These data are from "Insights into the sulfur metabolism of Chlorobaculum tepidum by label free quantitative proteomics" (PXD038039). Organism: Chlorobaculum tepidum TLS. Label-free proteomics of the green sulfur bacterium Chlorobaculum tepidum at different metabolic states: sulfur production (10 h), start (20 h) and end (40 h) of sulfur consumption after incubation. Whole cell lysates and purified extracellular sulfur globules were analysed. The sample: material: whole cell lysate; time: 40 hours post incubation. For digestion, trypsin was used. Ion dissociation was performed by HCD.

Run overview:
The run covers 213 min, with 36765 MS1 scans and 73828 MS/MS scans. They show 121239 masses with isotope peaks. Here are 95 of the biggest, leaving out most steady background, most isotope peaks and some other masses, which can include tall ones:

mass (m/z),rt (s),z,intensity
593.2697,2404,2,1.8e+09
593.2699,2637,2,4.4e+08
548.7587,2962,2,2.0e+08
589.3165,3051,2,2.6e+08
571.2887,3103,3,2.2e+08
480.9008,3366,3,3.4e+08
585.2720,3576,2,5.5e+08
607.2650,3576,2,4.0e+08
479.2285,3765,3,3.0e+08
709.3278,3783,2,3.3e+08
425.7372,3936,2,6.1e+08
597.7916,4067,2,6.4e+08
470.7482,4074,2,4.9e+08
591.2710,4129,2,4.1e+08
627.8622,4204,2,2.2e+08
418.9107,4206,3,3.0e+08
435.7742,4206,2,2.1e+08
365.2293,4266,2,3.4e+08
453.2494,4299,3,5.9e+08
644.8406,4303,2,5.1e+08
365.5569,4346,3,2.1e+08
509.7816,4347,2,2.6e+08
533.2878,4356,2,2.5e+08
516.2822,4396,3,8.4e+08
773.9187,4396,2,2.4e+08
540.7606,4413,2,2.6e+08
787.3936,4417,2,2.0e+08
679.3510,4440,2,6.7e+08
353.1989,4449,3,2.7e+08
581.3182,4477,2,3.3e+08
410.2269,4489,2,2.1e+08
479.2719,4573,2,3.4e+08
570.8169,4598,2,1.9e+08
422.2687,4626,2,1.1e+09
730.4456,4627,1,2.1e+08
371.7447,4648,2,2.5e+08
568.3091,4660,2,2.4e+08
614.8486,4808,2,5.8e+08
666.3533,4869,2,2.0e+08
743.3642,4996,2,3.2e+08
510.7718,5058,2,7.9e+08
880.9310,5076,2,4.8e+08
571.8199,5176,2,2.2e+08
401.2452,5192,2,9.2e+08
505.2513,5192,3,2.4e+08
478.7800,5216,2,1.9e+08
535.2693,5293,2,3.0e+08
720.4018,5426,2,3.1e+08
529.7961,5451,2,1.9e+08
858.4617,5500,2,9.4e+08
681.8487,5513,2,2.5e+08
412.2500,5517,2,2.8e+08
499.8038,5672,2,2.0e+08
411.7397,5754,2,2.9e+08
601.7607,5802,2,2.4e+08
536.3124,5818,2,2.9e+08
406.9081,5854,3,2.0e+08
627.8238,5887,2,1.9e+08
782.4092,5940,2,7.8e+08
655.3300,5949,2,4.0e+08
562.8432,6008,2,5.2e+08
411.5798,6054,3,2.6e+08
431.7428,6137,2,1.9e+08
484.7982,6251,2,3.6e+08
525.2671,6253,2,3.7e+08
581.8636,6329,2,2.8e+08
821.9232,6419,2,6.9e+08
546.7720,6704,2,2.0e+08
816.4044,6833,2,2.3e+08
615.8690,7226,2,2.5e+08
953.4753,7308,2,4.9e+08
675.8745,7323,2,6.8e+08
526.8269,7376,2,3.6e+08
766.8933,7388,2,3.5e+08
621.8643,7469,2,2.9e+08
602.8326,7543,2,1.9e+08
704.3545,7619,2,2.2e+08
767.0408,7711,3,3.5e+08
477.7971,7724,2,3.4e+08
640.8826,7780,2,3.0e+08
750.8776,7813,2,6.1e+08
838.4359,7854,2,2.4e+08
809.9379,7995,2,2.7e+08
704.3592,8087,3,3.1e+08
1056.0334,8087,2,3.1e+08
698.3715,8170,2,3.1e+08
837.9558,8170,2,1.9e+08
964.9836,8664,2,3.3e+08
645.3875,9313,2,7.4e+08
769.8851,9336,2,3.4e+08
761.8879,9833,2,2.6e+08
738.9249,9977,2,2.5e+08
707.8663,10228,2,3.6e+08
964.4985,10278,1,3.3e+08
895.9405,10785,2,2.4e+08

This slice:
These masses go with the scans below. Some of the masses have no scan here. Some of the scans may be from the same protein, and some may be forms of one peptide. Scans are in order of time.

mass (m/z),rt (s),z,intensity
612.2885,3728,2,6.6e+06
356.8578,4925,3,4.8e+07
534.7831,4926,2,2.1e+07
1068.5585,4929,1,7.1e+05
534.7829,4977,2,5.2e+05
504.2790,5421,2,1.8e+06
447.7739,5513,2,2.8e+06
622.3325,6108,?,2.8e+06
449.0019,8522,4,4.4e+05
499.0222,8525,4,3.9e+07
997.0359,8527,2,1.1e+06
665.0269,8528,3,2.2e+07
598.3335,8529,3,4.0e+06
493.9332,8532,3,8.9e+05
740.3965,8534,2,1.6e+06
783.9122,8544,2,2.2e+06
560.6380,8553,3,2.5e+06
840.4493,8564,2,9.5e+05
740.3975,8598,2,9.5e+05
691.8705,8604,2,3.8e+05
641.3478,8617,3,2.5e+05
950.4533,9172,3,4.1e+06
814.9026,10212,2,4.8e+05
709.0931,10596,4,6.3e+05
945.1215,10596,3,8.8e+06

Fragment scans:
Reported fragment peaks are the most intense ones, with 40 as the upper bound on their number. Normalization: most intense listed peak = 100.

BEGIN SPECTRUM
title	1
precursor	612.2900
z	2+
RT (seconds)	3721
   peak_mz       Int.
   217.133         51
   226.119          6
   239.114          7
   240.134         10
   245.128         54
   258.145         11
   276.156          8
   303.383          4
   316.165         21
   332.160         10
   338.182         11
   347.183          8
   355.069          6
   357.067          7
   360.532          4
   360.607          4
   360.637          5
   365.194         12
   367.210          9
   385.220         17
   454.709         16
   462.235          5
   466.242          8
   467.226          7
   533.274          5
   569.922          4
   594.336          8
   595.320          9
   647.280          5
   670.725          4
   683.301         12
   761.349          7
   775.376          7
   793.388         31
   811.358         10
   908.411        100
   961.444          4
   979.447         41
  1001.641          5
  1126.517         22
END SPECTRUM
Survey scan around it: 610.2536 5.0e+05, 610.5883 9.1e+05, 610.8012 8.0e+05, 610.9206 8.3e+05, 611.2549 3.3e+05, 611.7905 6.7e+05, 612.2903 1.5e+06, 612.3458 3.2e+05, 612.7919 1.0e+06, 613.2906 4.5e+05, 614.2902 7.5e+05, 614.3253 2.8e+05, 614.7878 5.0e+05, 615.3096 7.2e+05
Fragment matches:
338.182,y2 +YR
467.226,y3 +E
683.301,y5 +SE
811.358,y6 +Q
908.411,y7 +P
454.709,y7++
979.447,y8 +A
1126.517,y9 +F
245.128,b2 +PF
316.165,b3 +A
961.444,y8-H2O
217.133,a2
226.119,internal PQ
Suggested sequence: PFAPQSEEYR (high)

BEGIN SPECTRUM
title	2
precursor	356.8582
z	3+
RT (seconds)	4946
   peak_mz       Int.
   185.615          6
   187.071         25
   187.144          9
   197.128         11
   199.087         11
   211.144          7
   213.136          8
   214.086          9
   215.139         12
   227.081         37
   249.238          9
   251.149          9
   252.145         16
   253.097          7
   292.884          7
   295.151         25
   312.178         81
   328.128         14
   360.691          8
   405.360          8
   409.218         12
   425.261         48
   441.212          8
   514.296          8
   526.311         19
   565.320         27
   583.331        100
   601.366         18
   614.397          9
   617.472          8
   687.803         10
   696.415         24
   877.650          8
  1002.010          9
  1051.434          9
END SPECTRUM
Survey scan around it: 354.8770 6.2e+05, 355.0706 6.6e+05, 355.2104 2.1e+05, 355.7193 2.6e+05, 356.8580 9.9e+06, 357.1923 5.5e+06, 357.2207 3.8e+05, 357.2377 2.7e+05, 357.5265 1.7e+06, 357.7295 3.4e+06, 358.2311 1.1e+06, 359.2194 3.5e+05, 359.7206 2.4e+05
Fragment matches:
312.178,y2 +HR
425.261,y3 +L
213.136,y3++
526.311,y4 +T
583.331,y5 +G
696.415,y6 +I
295.151,y2-NH3
565.320,y5-H2O
187.071,internal GE
187.144,internal TL-CO
197.128,internal TL-H2O
215.139,internal TL
251.149,internal LH
409.218,internal GTLH
Suggested sequence: WGEIGTLHR (high)

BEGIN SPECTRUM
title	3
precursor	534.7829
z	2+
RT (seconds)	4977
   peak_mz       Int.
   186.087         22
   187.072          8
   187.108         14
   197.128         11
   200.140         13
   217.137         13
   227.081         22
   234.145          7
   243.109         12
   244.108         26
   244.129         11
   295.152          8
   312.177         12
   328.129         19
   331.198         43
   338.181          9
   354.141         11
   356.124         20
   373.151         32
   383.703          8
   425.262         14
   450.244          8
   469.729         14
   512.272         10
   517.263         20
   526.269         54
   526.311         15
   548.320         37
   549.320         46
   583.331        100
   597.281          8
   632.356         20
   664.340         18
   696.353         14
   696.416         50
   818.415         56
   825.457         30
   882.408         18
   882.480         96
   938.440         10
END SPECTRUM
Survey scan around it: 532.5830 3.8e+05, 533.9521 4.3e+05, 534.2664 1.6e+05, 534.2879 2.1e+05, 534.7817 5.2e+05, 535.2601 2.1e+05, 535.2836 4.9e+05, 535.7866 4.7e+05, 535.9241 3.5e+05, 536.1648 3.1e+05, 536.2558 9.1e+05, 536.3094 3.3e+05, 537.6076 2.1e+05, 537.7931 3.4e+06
Same neutral mass as scan 2, at another charge. Recurring here: that scan's y2, y3, y4, y5 and y6.
Fragment matches:
312.177,y2 +HR
425.262,y3 +L
526.311,y4 +T
583.331,y5 +G
696.416,y6 +I
825.457,y7 +E
882.480,y8 +G
244.108,b2 +WG
373.151,b3 +E
295.152,y2-NH3
526.269,p-NH3++
187.072,internal GE
Suggested sequence: WGEIGTLHR (high)

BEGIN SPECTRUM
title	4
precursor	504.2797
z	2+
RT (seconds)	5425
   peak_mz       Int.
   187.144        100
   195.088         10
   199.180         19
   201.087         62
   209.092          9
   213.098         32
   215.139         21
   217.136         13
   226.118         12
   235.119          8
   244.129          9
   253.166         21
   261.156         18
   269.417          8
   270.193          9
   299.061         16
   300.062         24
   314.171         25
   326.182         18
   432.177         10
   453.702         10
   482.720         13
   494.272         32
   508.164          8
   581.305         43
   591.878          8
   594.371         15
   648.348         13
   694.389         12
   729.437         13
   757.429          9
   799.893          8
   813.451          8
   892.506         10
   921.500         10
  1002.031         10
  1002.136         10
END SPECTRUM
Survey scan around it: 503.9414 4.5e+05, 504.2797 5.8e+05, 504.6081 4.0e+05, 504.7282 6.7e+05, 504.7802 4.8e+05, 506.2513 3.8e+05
Fragment matches:
213.098,y2 +GH
326.182,y3 +L
494.272,y5 +PA
581.305,y6 +S
694.389,y7 +I
201.087,b2 +AE
314.171,b3 +I
195.088,y2-H2O
Suggested sequence: AEIISPALGH (high)

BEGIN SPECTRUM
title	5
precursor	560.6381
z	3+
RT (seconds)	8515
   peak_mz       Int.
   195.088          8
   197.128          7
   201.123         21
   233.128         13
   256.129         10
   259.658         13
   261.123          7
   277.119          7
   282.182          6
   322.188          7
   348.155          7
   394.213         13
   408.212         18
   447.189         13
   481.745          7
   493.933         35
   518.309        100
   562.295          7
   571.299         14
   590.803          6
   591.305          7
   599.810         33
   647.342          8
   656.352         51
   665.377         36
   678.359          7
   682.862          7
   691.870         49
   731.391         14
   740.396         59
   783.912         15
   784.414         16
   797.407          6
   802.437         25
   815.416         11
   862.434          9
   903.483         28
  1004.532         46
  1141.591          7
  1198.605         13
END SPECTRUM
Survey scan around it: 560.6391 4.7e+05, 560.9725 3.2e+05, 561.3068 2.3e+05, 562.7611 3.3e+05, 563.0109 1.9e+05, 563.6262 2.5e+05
Fragment matches:
322.188,y2 +FR
518.309,y4 +PV
259.658,y4++
665.377,y5 +F
802.437,y6 +H
903.483,y7 +T
1004.532,y8 +T
1141.591,y9 +H
571.299,y9++
1198.605,y10 +G
599.810,y10++
656.352,y11++ +L
691.870,y12++ +A
740.396,y13++ +P
493.933,y13+++
783.912,y14++ +S
201.123,b2 +IS
562.295,y9-H2O++
590.803,y10-H2O++
647.342,y11-H2O++
682.862,y12-H2O++
731.391,y13-H2O++
195.088,internal GH
197.128,internal PV
256.129,internal SPA
282.182,internal PAL
591.305,y10-H2O++ iso1
784.414,y14++ iso1
Suggested sequence: ISPALGHTTHFPVFR (high)

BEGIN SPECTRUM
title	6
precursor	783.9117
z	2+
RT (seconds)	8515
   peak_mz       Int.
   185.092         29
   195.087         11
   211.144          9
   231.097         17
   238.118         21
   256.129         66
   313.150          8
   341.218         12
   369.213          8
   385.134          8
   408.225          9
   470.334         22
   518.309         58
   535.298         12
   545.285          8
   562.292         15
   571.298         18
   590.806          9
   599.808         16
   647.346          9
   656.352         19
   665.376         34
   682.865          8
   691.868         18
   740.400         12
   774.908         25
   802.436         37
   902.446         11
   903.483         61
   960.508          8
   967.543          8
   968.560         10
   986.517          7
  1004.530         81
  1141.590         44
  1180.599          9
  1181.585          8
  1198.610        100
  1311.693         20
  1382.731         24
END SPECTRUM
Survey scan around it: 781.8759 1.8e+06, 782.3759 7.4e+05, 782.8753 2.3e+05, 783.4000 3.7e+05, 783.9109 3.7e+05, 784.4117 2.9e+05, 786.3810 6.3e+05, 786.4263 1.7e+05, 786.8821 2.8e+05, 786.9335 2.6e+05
Relative to scan 5, this peptide measures about 113.08 Da lighter. Shared peaks include that scan's y8, y9, y9++, y10, y10++, y11++, y12++ and y13++.
Fragment matches:
518.309,y4
665.376,y5 +F
802.436,y6 +H
903.483,y7 +T
1004.530,y8 +T
1141.590,y9 +H
571.298,y9++
1198.610,y10 +G
599.808,y10++
1311.693,y11 +L
656.352,y11++
1382.731,y12 +A
691.868,y12++
740.400,y13++ +P
185.092,b2 +SP
256.129,b3 +A
369.213,b4 +L
902.446,b9
986.517,y8-H2O
562.292,y9-H2O++
1180.599,y10-H2O
1181.585,y10-NH3
590.806,y10-H2O++
647.346,y11-H2O++
682.865,y12-H2O++
238.118,b3-H2O
408.225,b5-H2O
545.285,b6-H2O
341.218,a4
774.908,p-H2O++
195.087,internal GH
Suggested sequence: SPALGHTTHFPVFR (high)

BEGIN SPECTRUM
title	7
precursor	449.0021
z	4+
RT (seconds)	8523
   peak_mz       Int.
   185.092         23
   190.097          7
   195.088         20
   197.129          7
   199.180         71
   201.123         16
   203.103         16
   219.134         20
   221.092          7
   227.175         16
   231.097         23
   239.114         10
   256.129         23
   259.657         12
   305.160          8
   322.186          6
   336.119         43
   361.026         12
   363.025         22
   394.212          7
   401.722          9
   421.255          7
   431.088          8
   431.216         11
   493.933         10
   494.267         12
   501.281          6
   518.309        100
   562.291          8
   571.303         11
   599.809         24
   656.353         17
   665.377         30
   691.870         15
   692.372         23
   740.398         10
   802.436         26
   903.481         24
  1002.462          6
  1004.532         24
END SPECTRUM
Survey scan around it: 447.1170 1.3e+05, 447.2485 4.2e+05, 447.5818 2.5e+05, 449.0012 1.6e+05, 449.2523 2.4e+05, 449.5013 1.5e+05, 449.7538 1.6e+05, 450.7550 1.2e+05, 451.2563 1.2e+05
Against scan 5, the neutral mass is about 113.09 Da heavier. The peaks in common include that scan's y7, y8, y9++, y10++, y11++, y12++, y13++ and y13+++.
Fragment matches:
322.186,y2 +FR
421.255,y3 +V
518.309,y4 +P
259.657,y4++
665.377,y5 +F
802.436,y6 +H
401.722,y6++
903.481,y7 +T
1004.532,y8 +T
571.303,y9++ +H
599.809,y10++ +G
656.353,y11++ +L
691.870,y12++ +A
740.398,y13++ +P
493.933,y13+++
227.175,b2 +II
305.160,y2-NH3
501.281,y4-NH3
562.291,y9-H2O++
199.180,a2
185.092,internal SP
195.088,internal GH
197.129,internal PV
201.123,internal IS
203.103,internal TT
239.114,internal HT
256.129,internal SPA
494.267,y13+++ iso1
692.372,y12++ iso1
Suggested sequence: IISPALGHTTHFPVFR (high)

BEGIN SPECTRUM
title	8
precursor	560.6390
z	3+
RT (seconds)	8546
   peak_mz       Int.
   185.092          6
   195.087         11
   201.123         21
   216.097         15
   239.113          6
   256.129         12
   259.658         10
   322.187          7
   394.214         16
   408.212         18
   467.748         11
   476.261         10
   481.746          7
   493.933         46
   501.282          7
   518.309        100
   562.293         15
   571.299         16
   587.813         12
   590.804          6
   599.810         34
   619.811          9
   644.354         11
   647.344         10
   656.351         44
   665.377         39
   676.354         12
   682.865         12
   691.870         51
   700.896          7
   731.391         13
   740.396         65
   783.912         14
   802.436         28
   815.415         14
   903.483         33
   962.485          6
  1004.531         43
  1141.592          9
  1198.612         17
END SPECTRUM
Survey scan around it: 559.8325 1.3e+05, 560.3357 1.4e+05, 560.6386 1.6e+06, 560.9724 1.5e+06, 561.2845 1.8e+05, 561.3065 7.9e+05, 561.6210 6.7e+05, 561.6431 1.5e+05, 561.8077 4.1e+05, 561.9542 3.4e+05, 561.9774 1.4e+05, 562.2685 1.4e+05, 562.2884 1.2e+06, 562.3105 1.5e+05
Same precursor as scan 5. Shared peaks include that scan's y9++, y10, y10++, y11++, y12++, y13++, y13+++ and y14++.
Fragment matches:
322.187,y2 +FR
518.309,y4 +PV
259.658,y4++
665.377,y5 +F
802.436,y6 +H
903.483,y7 +T
1004.531,y8 +T
1141.592,y9 +H
571.299,y9++
1198.612,y10 +G
599.810,y10++
656.351,y11++ +L
691.870,y12++ +A
740.396,y13++ +P
493.933,y13+++
783.912,y14++ +S
201.123,b2 +IS
501.282,y4-NH3
562.293,y9-H2O++
590.804,y10-H2O++
647.344,y11-H2O++
682.865,y12-H2O++
731.391,y13-H2O++
185.092,internal SP
195.087,internal GH
239.113,internal HT
256.129,internal SPA
476.261,internal PALGH
Suggested sequence: ISPALGHTTHFPVFR (high)

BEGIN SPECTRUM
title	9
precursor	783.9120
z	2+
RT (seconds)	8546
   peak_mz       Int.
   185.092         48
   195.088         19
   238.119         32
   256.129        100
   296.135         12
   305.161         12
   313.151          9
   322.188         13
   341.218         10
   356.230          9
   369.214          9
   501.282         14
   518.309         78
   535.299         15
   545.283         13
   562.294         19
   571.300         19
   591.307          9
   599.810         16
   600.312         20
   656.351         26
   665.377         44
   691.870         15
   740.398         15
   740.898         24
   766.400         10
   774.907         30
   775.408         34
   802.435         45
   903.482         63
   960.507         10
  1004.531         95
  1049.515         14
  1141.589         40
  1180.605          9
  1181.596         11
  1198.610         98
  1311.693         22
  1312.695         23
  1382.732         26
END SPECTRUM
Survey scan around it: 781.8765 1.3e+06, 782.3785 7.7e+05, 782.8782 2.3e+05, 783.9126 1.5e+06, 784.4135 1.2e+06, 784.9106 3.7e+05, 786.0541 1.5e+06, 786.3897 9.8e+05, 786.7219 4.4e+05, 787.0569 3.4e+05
Same precursor as scan 6. The peaks in common include scan 6's y9++, y10, y10++, y11, y11++, y12, y12++ and y13++.
Fragment matches:
322.188,y2 +FR
518.309,y4 +PV
665.377,y5 +F
802.435,y6 +H
903.482,y7 +T
1004.531,y8 +T
1141.589,y9 +H
571.300,y9++
1198.610,y10 +G
599.810,y10++
1311.693,y11 +L
656.351,y11++
1382.732,y12 +A
691.870,y12++
740.398,y13++ +P
185.092,b2 +SP
256.129,b3 +A
369.214,b4 +L
1049.515,b10
305.161,y2-NH3
501.282,y4-NH3
562.294,y9-H2O++
1180.605,y10-H2O
238.119,b3-H2O
545.283,b6-H2O
341.218,a4
774.907,p-H2O++
195.088,internal GH
296.135,internal GHT
600.312,y10++ iso1
740.898,y13++ iso1
775.408,p-H2O++ iso1
1312.695,y11 iso1
Suggested sequence: SPALGHTTHFPVFR (high)

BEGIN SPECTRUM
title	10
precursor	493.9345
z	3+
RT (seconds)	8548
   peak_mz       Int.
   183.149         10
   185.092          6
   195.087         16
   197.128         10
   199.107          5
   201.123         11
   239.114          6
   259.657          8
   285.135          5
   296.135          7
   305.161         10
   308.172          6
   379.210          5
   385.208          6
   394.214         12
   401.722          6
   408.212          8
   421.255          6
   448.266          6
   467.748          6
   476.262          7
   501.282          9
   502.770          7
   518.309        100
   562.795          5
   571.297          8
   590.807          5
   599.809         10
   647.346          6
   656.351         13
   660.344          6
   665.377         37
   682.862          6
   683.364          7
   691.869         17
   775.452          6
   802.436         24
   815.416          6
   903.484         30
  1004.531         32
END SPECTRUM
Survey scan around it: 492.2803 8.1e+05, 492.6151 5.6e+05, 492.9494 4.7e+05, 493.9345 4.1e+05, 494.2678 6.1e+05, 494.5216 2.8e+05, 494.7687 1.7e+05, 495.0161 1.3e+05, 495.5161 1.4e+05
Relative to scan 6, the neutral mass is about 87.03 Da lighter. The peaks in common include that scan's y5, y6, y7, y8, y9++, y10++, y11++ and y12++. Shifted by that mass: scan 6's b9 to 815.416 (b8 here).
Fragment matches:
421.255,y3 +VFR
518.309,y4 +P
259.657,y4++
665.377,y5 +F
802.436,y6 +H
401.722,y6++
903.484,y7 +T
1004.531,y8 +T
502.770,y8++
571.297,y9++ +H
599.809,y10++ +G
656.351,y11++ +L
691.869,y12++ +A
476.262,b5
815.416,b8 +TTH
408.212,b8++
305.161,y2-NH3
501.282,y4-NH3
590.807,y10-H2O++
647.346,y11-H2O++
682.862,y12-H2O++
660.344,b7-H2O
448.266,a5
195.087,internal GH
197.128,internal PV
239.114,internal HT
285.135,internal HF
296.135,internal GHT
308.172,internal LGH
379.210,internal ALGH
683.364,y12-H2O++ iso1
Suggested sequence: PALGHTTHFPVFR (high)

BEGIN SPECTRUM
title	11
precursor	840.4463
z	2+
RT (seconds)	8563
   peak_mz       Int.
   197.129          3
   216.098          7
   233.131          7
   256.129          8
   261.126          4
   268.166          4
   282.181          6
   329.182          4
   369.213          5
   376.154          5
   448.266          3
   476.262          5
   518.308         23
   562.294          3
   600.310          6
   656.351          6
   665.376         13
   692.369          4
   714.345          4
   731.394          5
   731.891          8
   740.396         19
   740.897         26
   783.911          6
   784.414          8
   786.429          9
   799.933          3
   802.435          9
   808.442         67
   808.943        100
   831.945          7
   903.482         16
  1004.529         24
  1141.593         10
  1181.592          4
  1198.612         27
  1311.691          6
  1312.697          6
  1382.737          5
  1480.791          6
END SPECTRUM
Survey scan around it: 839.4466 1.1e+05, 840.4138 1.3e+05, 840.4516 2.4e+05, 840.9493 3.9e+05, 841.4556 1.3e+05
The same neutral mass as scan 5, at another charge. Shared peaks include that scan's y6, y7, y8, y9, y10, y11++, y13++ and y14++.
Fragment matches:
518.308,y4
665.376,y5 +F
802.435,y6 +H
903.482,y7 +T
1004.529,y8 +T
1141.593,y9 +H
1198.612,y10 +G
1311.691,y11 +L
656.351,y11++
1382.737,y12 +A
740.396,y13++ +P
783.911,y14++ +S
369.213,b4
562.294,y9-H2O++
1181.592,y10-NH3
731.394,y13-H2O++
831.945,p-NH3++
256.129,internal SPA
282.181,internal PAL
476.262,internal PALGH
731.891,y13-H2O++ iso1
740.897,y13++ iso1
784.414,y14++ iso1
1312.697,y11 iso1
Suggested sequence: ISPALGHTTHFPVFR (fairly high)

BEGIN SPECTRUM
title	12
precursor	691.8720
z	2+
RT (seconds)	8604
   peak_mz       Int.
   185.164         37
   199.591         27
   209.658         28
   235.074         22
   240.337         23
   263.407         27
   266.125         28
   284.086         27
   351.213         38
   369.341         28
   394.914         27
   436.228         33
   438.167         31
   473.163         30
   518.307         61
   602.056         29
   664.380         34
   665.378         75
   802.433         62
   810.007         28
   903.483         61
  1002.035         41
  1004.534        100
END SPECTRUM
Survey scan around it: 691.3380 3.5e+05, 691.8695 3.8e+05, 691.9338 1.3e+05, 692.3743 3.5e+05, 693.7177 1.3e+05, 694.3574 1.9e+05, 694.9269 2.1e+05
Compared with scan 10, the neutral mass is about 97.05 Da lighter. Recurring here: scan 10's y4, y5, y6, y7 and y8.
Fragment matches:
518.307,y4
665.378,y5 +F
802.433,y6 +H
903.483,y7 +T
1004.534,y8 +T
Suggested sequence: ALGHTTHFPVFR (fairly high)

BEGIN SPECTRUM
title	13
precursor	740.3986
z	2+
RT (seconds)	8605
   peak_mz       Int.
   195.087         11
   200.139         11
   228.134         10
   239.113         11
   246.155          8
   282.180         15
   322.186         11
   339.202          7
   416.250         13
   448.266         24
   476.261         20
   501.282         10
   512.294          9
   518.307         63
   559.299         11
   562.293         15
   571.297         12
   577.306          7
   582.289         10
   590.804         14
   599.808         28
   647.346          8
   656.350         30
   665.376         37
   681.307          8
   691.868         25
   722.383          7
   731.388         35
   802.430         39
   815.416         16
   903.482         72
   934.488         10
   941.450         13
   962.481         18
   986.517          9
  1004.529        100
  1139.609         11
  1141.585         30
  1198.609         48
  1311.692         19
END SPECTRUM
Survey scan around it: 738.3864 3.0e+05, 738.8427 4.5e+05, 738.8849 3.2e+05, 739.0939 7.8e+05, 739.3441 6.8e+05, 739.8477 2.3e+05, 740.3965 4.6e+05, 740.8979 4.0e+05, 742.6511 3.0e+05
Same neutral mass as scan 10, in a different charge state. Recurring here: scan 10's y5, y6, y7, y8, y9++, y10++, y11++ and y12++.
Fragment matches:
322.186,y2 +FR
518.307,y4 +PV
665.376,y5 +F
802.430,y6 +H
903.482,y7 +T
1004.529,y8 +T
1141.585,y9 +H
571.297,y9++
1198.609,y10 +G
599.808,y10++
1311.692,y11 +L
656.350,y11++
691.868,y12++ +A
282.180,b3 +PAL
339.202,b4 +G
476.261,b5 +H
577.306,b6 +T
815.416,b8 +TH
962.481,b9 +F
501.282,y4-NH3
986.517,y8-H2O
562.293,y9-H2O++
590.804,y10-H2O++
647.346,y11-H2O++
559.299,b6-H2O
448.266,a5
934.488,a9
731.388,p-H2O++
195.087,internal GH
239.113,internal HT
Suggested sequence: PALGHTTHFPVFR (high)

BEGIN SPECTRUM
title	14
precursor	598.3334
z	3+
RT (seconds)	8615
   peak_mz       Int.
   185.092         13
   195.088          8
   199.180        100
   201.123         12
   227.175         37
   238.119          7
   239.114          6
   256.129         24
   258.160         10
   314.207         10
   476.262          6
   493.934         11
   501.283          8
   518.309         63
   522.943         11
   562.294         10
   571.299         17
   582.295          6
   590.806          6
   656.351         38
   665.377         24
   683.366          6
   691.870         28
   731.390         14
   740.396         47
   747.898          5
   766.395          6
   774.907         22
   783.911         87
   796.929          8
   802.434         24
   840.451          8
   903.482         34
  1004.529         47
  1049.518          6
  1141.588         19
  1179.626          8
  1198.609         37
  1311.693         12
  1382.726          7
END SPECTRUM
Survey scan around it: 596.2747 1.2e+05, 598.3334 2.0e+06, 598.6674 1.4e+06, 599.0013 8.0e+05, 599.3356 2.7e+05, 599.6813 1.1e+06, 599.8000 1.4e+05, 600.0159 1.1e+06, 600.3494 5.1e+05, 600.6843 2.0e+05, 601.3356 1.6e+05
The same neutral mass as scan 7, at another charge, but 2 min later. The peaks in common include scan 7's y6, y7, y8, y9++, y11++, y12++, y13++ and y13+++.
Fragment matches:
518.309,y4
665.377,y5 +F
802.434,y6 +H
903.482,y7 +T
1004.529,y8 +T
1141.588,y9 +H
571.299,y9++
1198.609,y10 +G
1311.693,y11 +L
656.351,y11++
1382.726,y12 +A
691.870,y12++
740.396,y13++ +P
493.934,y13+++
783.911,y14++ +S
522.943,y14+++
840.451,y15++ +I
227.175,b2 +II
314.207,b3 +S
501.283,y4-NH3
562.294,y9-H2O++
590.806,y10-H2O++
731.390,y13-H2O++
774.907,y14-H2O++
199.180,a2
185.092,internal SP
195.088,internal GH
201.123,internal IS
238.119,internal SPA-H2O
239.114,internal HT
256.129,internal SPA
476.262,internal PALGH
Suggested sequence: IISPALGHTTHFPVFR (high)

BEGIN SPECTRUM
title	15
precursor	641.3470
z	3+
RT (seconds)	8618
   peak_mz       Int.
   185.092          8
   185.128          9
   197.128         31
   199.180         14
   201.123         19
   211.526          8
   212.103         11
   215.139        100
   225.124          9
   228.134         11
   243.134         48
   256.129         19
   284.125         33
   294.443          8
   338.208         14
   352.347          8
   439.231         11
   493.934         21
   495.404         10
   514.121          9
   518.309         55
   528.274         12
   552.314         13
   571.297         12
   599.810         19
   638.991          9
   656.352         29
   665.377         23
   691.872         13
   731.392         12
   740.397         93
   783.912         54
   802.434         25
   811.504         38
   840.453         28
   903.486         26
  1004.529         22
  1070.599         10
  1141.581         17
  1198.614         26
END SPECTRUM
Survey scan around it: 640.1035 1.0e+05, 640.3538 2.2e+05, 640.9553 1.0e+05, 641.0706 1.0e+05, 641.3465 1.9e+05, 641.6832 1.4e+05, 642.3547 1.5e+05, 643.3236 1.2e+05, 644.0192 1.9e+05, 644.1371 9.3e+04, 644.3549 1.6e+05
Against scan 7, this peptide measures about 129.04 Da heavier. The peaks in common include that scan's y6, y7, y8, y9++, y10++, y11++, y12++ and y13++.
Fragment matches:
518.309,y4
665.377,y5 +F
802.434,y6 +H
903.486,y7 +T
1004.529,y8 +T
1141.581,y9 +H
571.297,y9++
1198.614,y10 +G
599.810,y10++
656.352,y11++ +L
691.872,y12++ +A
740.397,y13++ +P
783.912,y14++ +S
840.453,y15++ +I
243.134,b2 +EI
731.392,y13-H2O++
225.124,b2-H2O
338.208,b3-H2O
215.139,a2
185.092,internal SP
185.128,internal AL
197.128,internal PV
201.123,internal IS
256.129,internal SPA
Suggested sequence: EIISPALGHTTHFPVFR (high)

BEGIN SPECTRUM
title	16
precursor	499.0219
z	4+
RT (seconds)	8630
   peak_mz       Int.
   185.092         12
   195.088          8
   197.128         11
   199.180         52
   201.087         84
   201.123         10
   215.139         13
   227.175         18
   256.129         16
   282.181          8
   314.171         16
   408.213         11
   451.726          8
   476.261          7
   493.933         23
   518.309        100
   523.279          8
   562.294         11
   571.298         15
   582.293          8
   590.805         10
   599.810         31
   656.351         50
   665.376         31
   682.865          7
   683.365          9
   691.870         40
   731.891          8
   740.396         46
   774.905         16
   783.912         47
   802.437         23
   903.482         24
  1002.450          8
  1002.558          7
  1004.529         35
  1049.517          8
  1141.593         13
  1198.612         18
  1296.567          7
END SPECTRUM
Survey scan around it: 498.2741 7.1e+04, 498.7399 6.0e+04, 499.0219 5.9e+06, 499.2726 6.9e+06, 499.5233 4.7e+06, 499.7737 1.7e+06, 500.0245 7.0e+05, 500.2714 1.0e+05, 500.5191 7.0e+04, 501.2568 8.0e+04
Compared with scan 15, this peptide measures about 71.04 Da heavier. Shared peaks include that scan's y9, y9++, y10, y10++, y11++, y12++, y13++ and y14++. Shifted by that mass: that scan's b2 to 314.171 (b3 here).
Fragment matches:
518.309,y4
665.376,y5 +F
802.437,y6 +H
903.482,y7 +T
1004.529,y8 +T
1141.593,y9 +H
571.298,y9++
1198.612,y10 +G
599.810,y10++
656.351,y11++ +L
691.870,y12++ +A
740.396,y13++ +P
493.933,y13+++
783.912,y14++ +S
201.087,b2 +AE
314.171,b3 +I
562.294,y9-H2O++
590.805,y10-H2O++
682.865,y12-H2O++
774.905,y14-H2O++
185.092,internal SP
195.088,internal GH
197.128,internal PV
199.180,internal II-CO
201.123,internal IS
227.175,internal II
256.129,internal SPA
282.181,internal PAL
476.261,internal PALGH
683.365,y12-H2O++ iso1
Suggested sequence: AEIISPALGHTTHFPVFR (high)

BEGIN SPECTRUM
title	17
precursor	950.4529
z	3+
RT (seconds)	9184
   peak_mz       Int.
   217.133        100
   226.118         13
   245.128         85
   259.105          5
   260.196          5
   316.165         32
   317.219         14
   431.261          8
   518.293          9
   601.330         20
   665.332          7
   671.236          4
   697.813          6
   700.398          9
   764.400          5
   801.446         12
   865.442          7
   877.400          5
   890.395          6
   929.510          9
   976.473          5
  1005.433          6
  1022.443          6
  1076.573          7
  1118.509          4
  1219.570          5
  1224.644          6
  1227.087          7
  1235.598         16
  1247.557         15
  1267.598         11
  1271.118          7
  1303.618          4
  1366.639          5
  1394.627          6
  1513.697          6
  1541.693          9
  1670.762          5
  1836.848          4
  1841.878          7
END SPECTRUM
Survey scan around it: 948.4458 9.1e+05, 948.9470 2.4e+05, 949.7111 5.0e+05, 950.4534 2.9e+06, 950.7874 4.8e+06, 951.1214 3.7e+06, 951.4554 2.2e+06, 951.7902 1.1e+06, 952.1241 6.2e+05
Compared with scan 1, the neutral mass is about 1625.77 Da heavier. Shared peaks include scan 1's b2 and b3. Moved by the same mass, divided by the ion's charge: scan 1's y7++ to 1267.598 (y21++ here).
Fragment matches:
260.196,y2 +LK
317.219,y3 +G
431.261,y4 +N
518.293,y5 +S
665.332,y6 +M(ox)
764.400,y7 +V
865.442,y8 +T
1267.598,y21++
245.128,b2 +PF
316.165,b3 +A
601.330,y6-CH4SO
700.398,y7-CH4SO
801.446,y8-CH4SO
929.510,y9-CH4SO
976.473,y9-NH3
1076.573,y10-CH4SO
1235.598,y21-CH4SO++
217.133,a2
226.118,internal PQ
259.105,internal SNG
Suggested sequence: PFAPQSEEYRDLEFFQTVM(ox)SNGLK (fairly high)

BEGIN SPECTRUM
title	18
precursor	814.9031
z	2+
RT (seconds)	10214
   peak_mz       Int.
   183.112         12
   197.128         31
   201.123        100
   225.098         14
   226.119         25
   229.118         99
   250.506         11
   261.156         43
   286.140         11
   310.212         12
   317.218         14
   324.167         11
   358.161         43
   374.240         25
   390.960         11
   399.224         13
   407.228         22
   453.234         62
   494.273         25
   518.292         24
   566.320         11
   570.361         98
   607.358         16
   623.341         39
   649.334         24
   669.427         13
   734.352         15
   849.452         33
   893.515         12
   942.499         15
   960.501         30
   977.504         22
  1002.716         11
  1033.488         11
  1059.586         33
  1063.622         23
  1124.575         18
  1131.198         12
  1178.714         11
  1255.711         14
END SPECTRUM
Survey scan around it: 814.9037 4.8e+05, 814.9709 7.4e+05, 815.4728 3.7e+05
Fragment matches:
317.218,y3 +GLK
518.292,y5 +SN
649.334,y6 +M
849.452,y8 +TV
977.504,y9 +Q
1124.575,y10 +F
229.118,b2 +DL
358.161,b3 +E
201.123,a2
Suggested sequence: DLEFFQTVMSNGLK (high)

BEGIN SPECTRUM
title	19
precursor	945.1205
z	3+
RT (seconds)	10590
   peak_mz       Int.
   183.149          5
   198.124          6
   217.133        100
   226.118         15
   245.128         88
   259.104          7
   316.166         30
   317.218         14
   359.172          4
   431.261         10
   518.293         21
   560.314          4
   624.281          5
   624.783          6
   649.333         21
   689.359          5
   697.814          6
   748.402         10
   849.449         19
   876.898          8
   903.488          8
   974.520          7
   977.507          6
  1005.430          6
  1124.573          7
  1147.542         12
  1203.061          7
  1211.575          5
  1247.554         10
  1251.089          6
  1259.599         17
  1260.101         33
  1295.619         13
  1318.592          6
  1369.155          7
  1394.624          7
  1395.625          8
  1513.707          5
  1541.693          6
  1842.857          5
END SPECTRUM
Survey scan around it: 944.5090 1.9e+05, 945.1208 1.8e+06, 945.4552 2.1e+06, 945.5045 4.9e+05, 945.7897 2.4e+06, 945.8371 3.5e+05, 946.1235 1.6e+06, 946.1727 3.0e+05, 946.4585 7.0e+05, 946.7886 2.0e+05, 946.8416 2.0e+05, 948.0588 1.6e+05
Against scan 17, this peptide measures about 16.00 Da lighter. The peaks in common include that scan's b2, b3, y3, y4 and y5. Shifted by that mass, divided by the ion's charge: scan 17's y6 to 649.333, y7 to 748.402, y8 to 849.449, y21++ to 1259.599.
Fragment matches:
317.218,y3 +GLK
431.261,y4 +N
518.293,y5 +S
649.333,y6 +M
748.402,y7 +V
849.449,y8 +T
977.507,y9 +Q
1124.573,y10 +F
1259.599,y21++
245.128,b2 +PF
316.166,b3 +A
1251.089,y21-NH3++
217.133,a2
198.124,internal PQ-CO
226.118,internal PQ
259.104,internal SNG
1260.101,y21++ iso1
Suggested sequence: PFAPQSEEYRDLEFFQTVMSNGLK (fairly high)

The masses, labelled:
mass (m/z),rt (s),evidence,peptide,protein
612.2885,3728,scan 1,PFAPQSEEYR,soxA
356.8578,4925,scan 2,WGEIGTLHR,soxA
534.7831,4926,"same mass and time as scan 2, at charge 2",WGEIGTLHR,soxA
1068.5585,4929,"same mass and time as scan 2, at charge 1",WGEIGTLHR,soxA
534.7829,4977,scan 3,WGEIGTLHR,soxA
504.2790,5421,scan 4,AEIISPALGH,soxA
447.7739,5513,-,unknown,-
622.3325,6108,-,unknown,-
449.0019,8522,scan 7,IISPALGHTTHFPVFR,soxA
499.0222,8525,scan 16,AEIISPALGHTTHFPVFR,soxA
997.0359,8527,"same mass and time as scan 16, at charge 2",AEIISPALGHTTHFPVFR,soxA
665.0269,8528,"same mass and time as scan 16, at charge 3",AEIISPALGHTTHFPVFR,soxA
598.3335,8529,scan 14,IISPALGHTTHFPVFR,soxA
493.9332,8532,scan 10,PALGHTTHFPVFR,soxA
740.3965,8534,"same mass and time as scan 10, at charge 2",PALGHTTHFPVFR,soxA
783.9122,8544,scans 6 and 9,SPALGHTTHFPVFR,soxA
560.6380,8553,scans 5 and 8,ISPALGHTTHFPVFR,soxA
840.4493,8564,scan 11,ISPALGHTTHFPVFR,soxA
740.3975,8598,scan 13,PALGHTTHFPVFR,soxA
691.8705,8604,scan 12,ALGHTTHFPVFR,soxA
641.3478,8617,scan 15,EIISPALGHTTHFPVFR,soxA
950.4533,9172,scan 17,PFAPQSEEYRDLEFFQTVM(ox)SNGLK,soxA
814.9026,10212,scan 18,DLEFFQTVMSNGLK,soxA
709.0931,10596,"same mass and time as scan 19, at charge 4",PFAPQSEEYRDLEFFQTVMSNGLK,soxA
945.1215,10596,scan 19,PFAPQSEEYRDLEFFQTVMSNGLK,soxA

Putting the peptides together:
- Scans 1, 2, 3, 4, 5, 6, 7, 8, 9, 10, 11, 12, 13, 14, 15, 16, 17, 18 and 19: 12 peptides of L-cysteine S-thiosulfotransferase subunit SoxA (soxA, Q8KDM7). These scans cover residues 214-231, 234-242 and 255-278 of its 286 residues.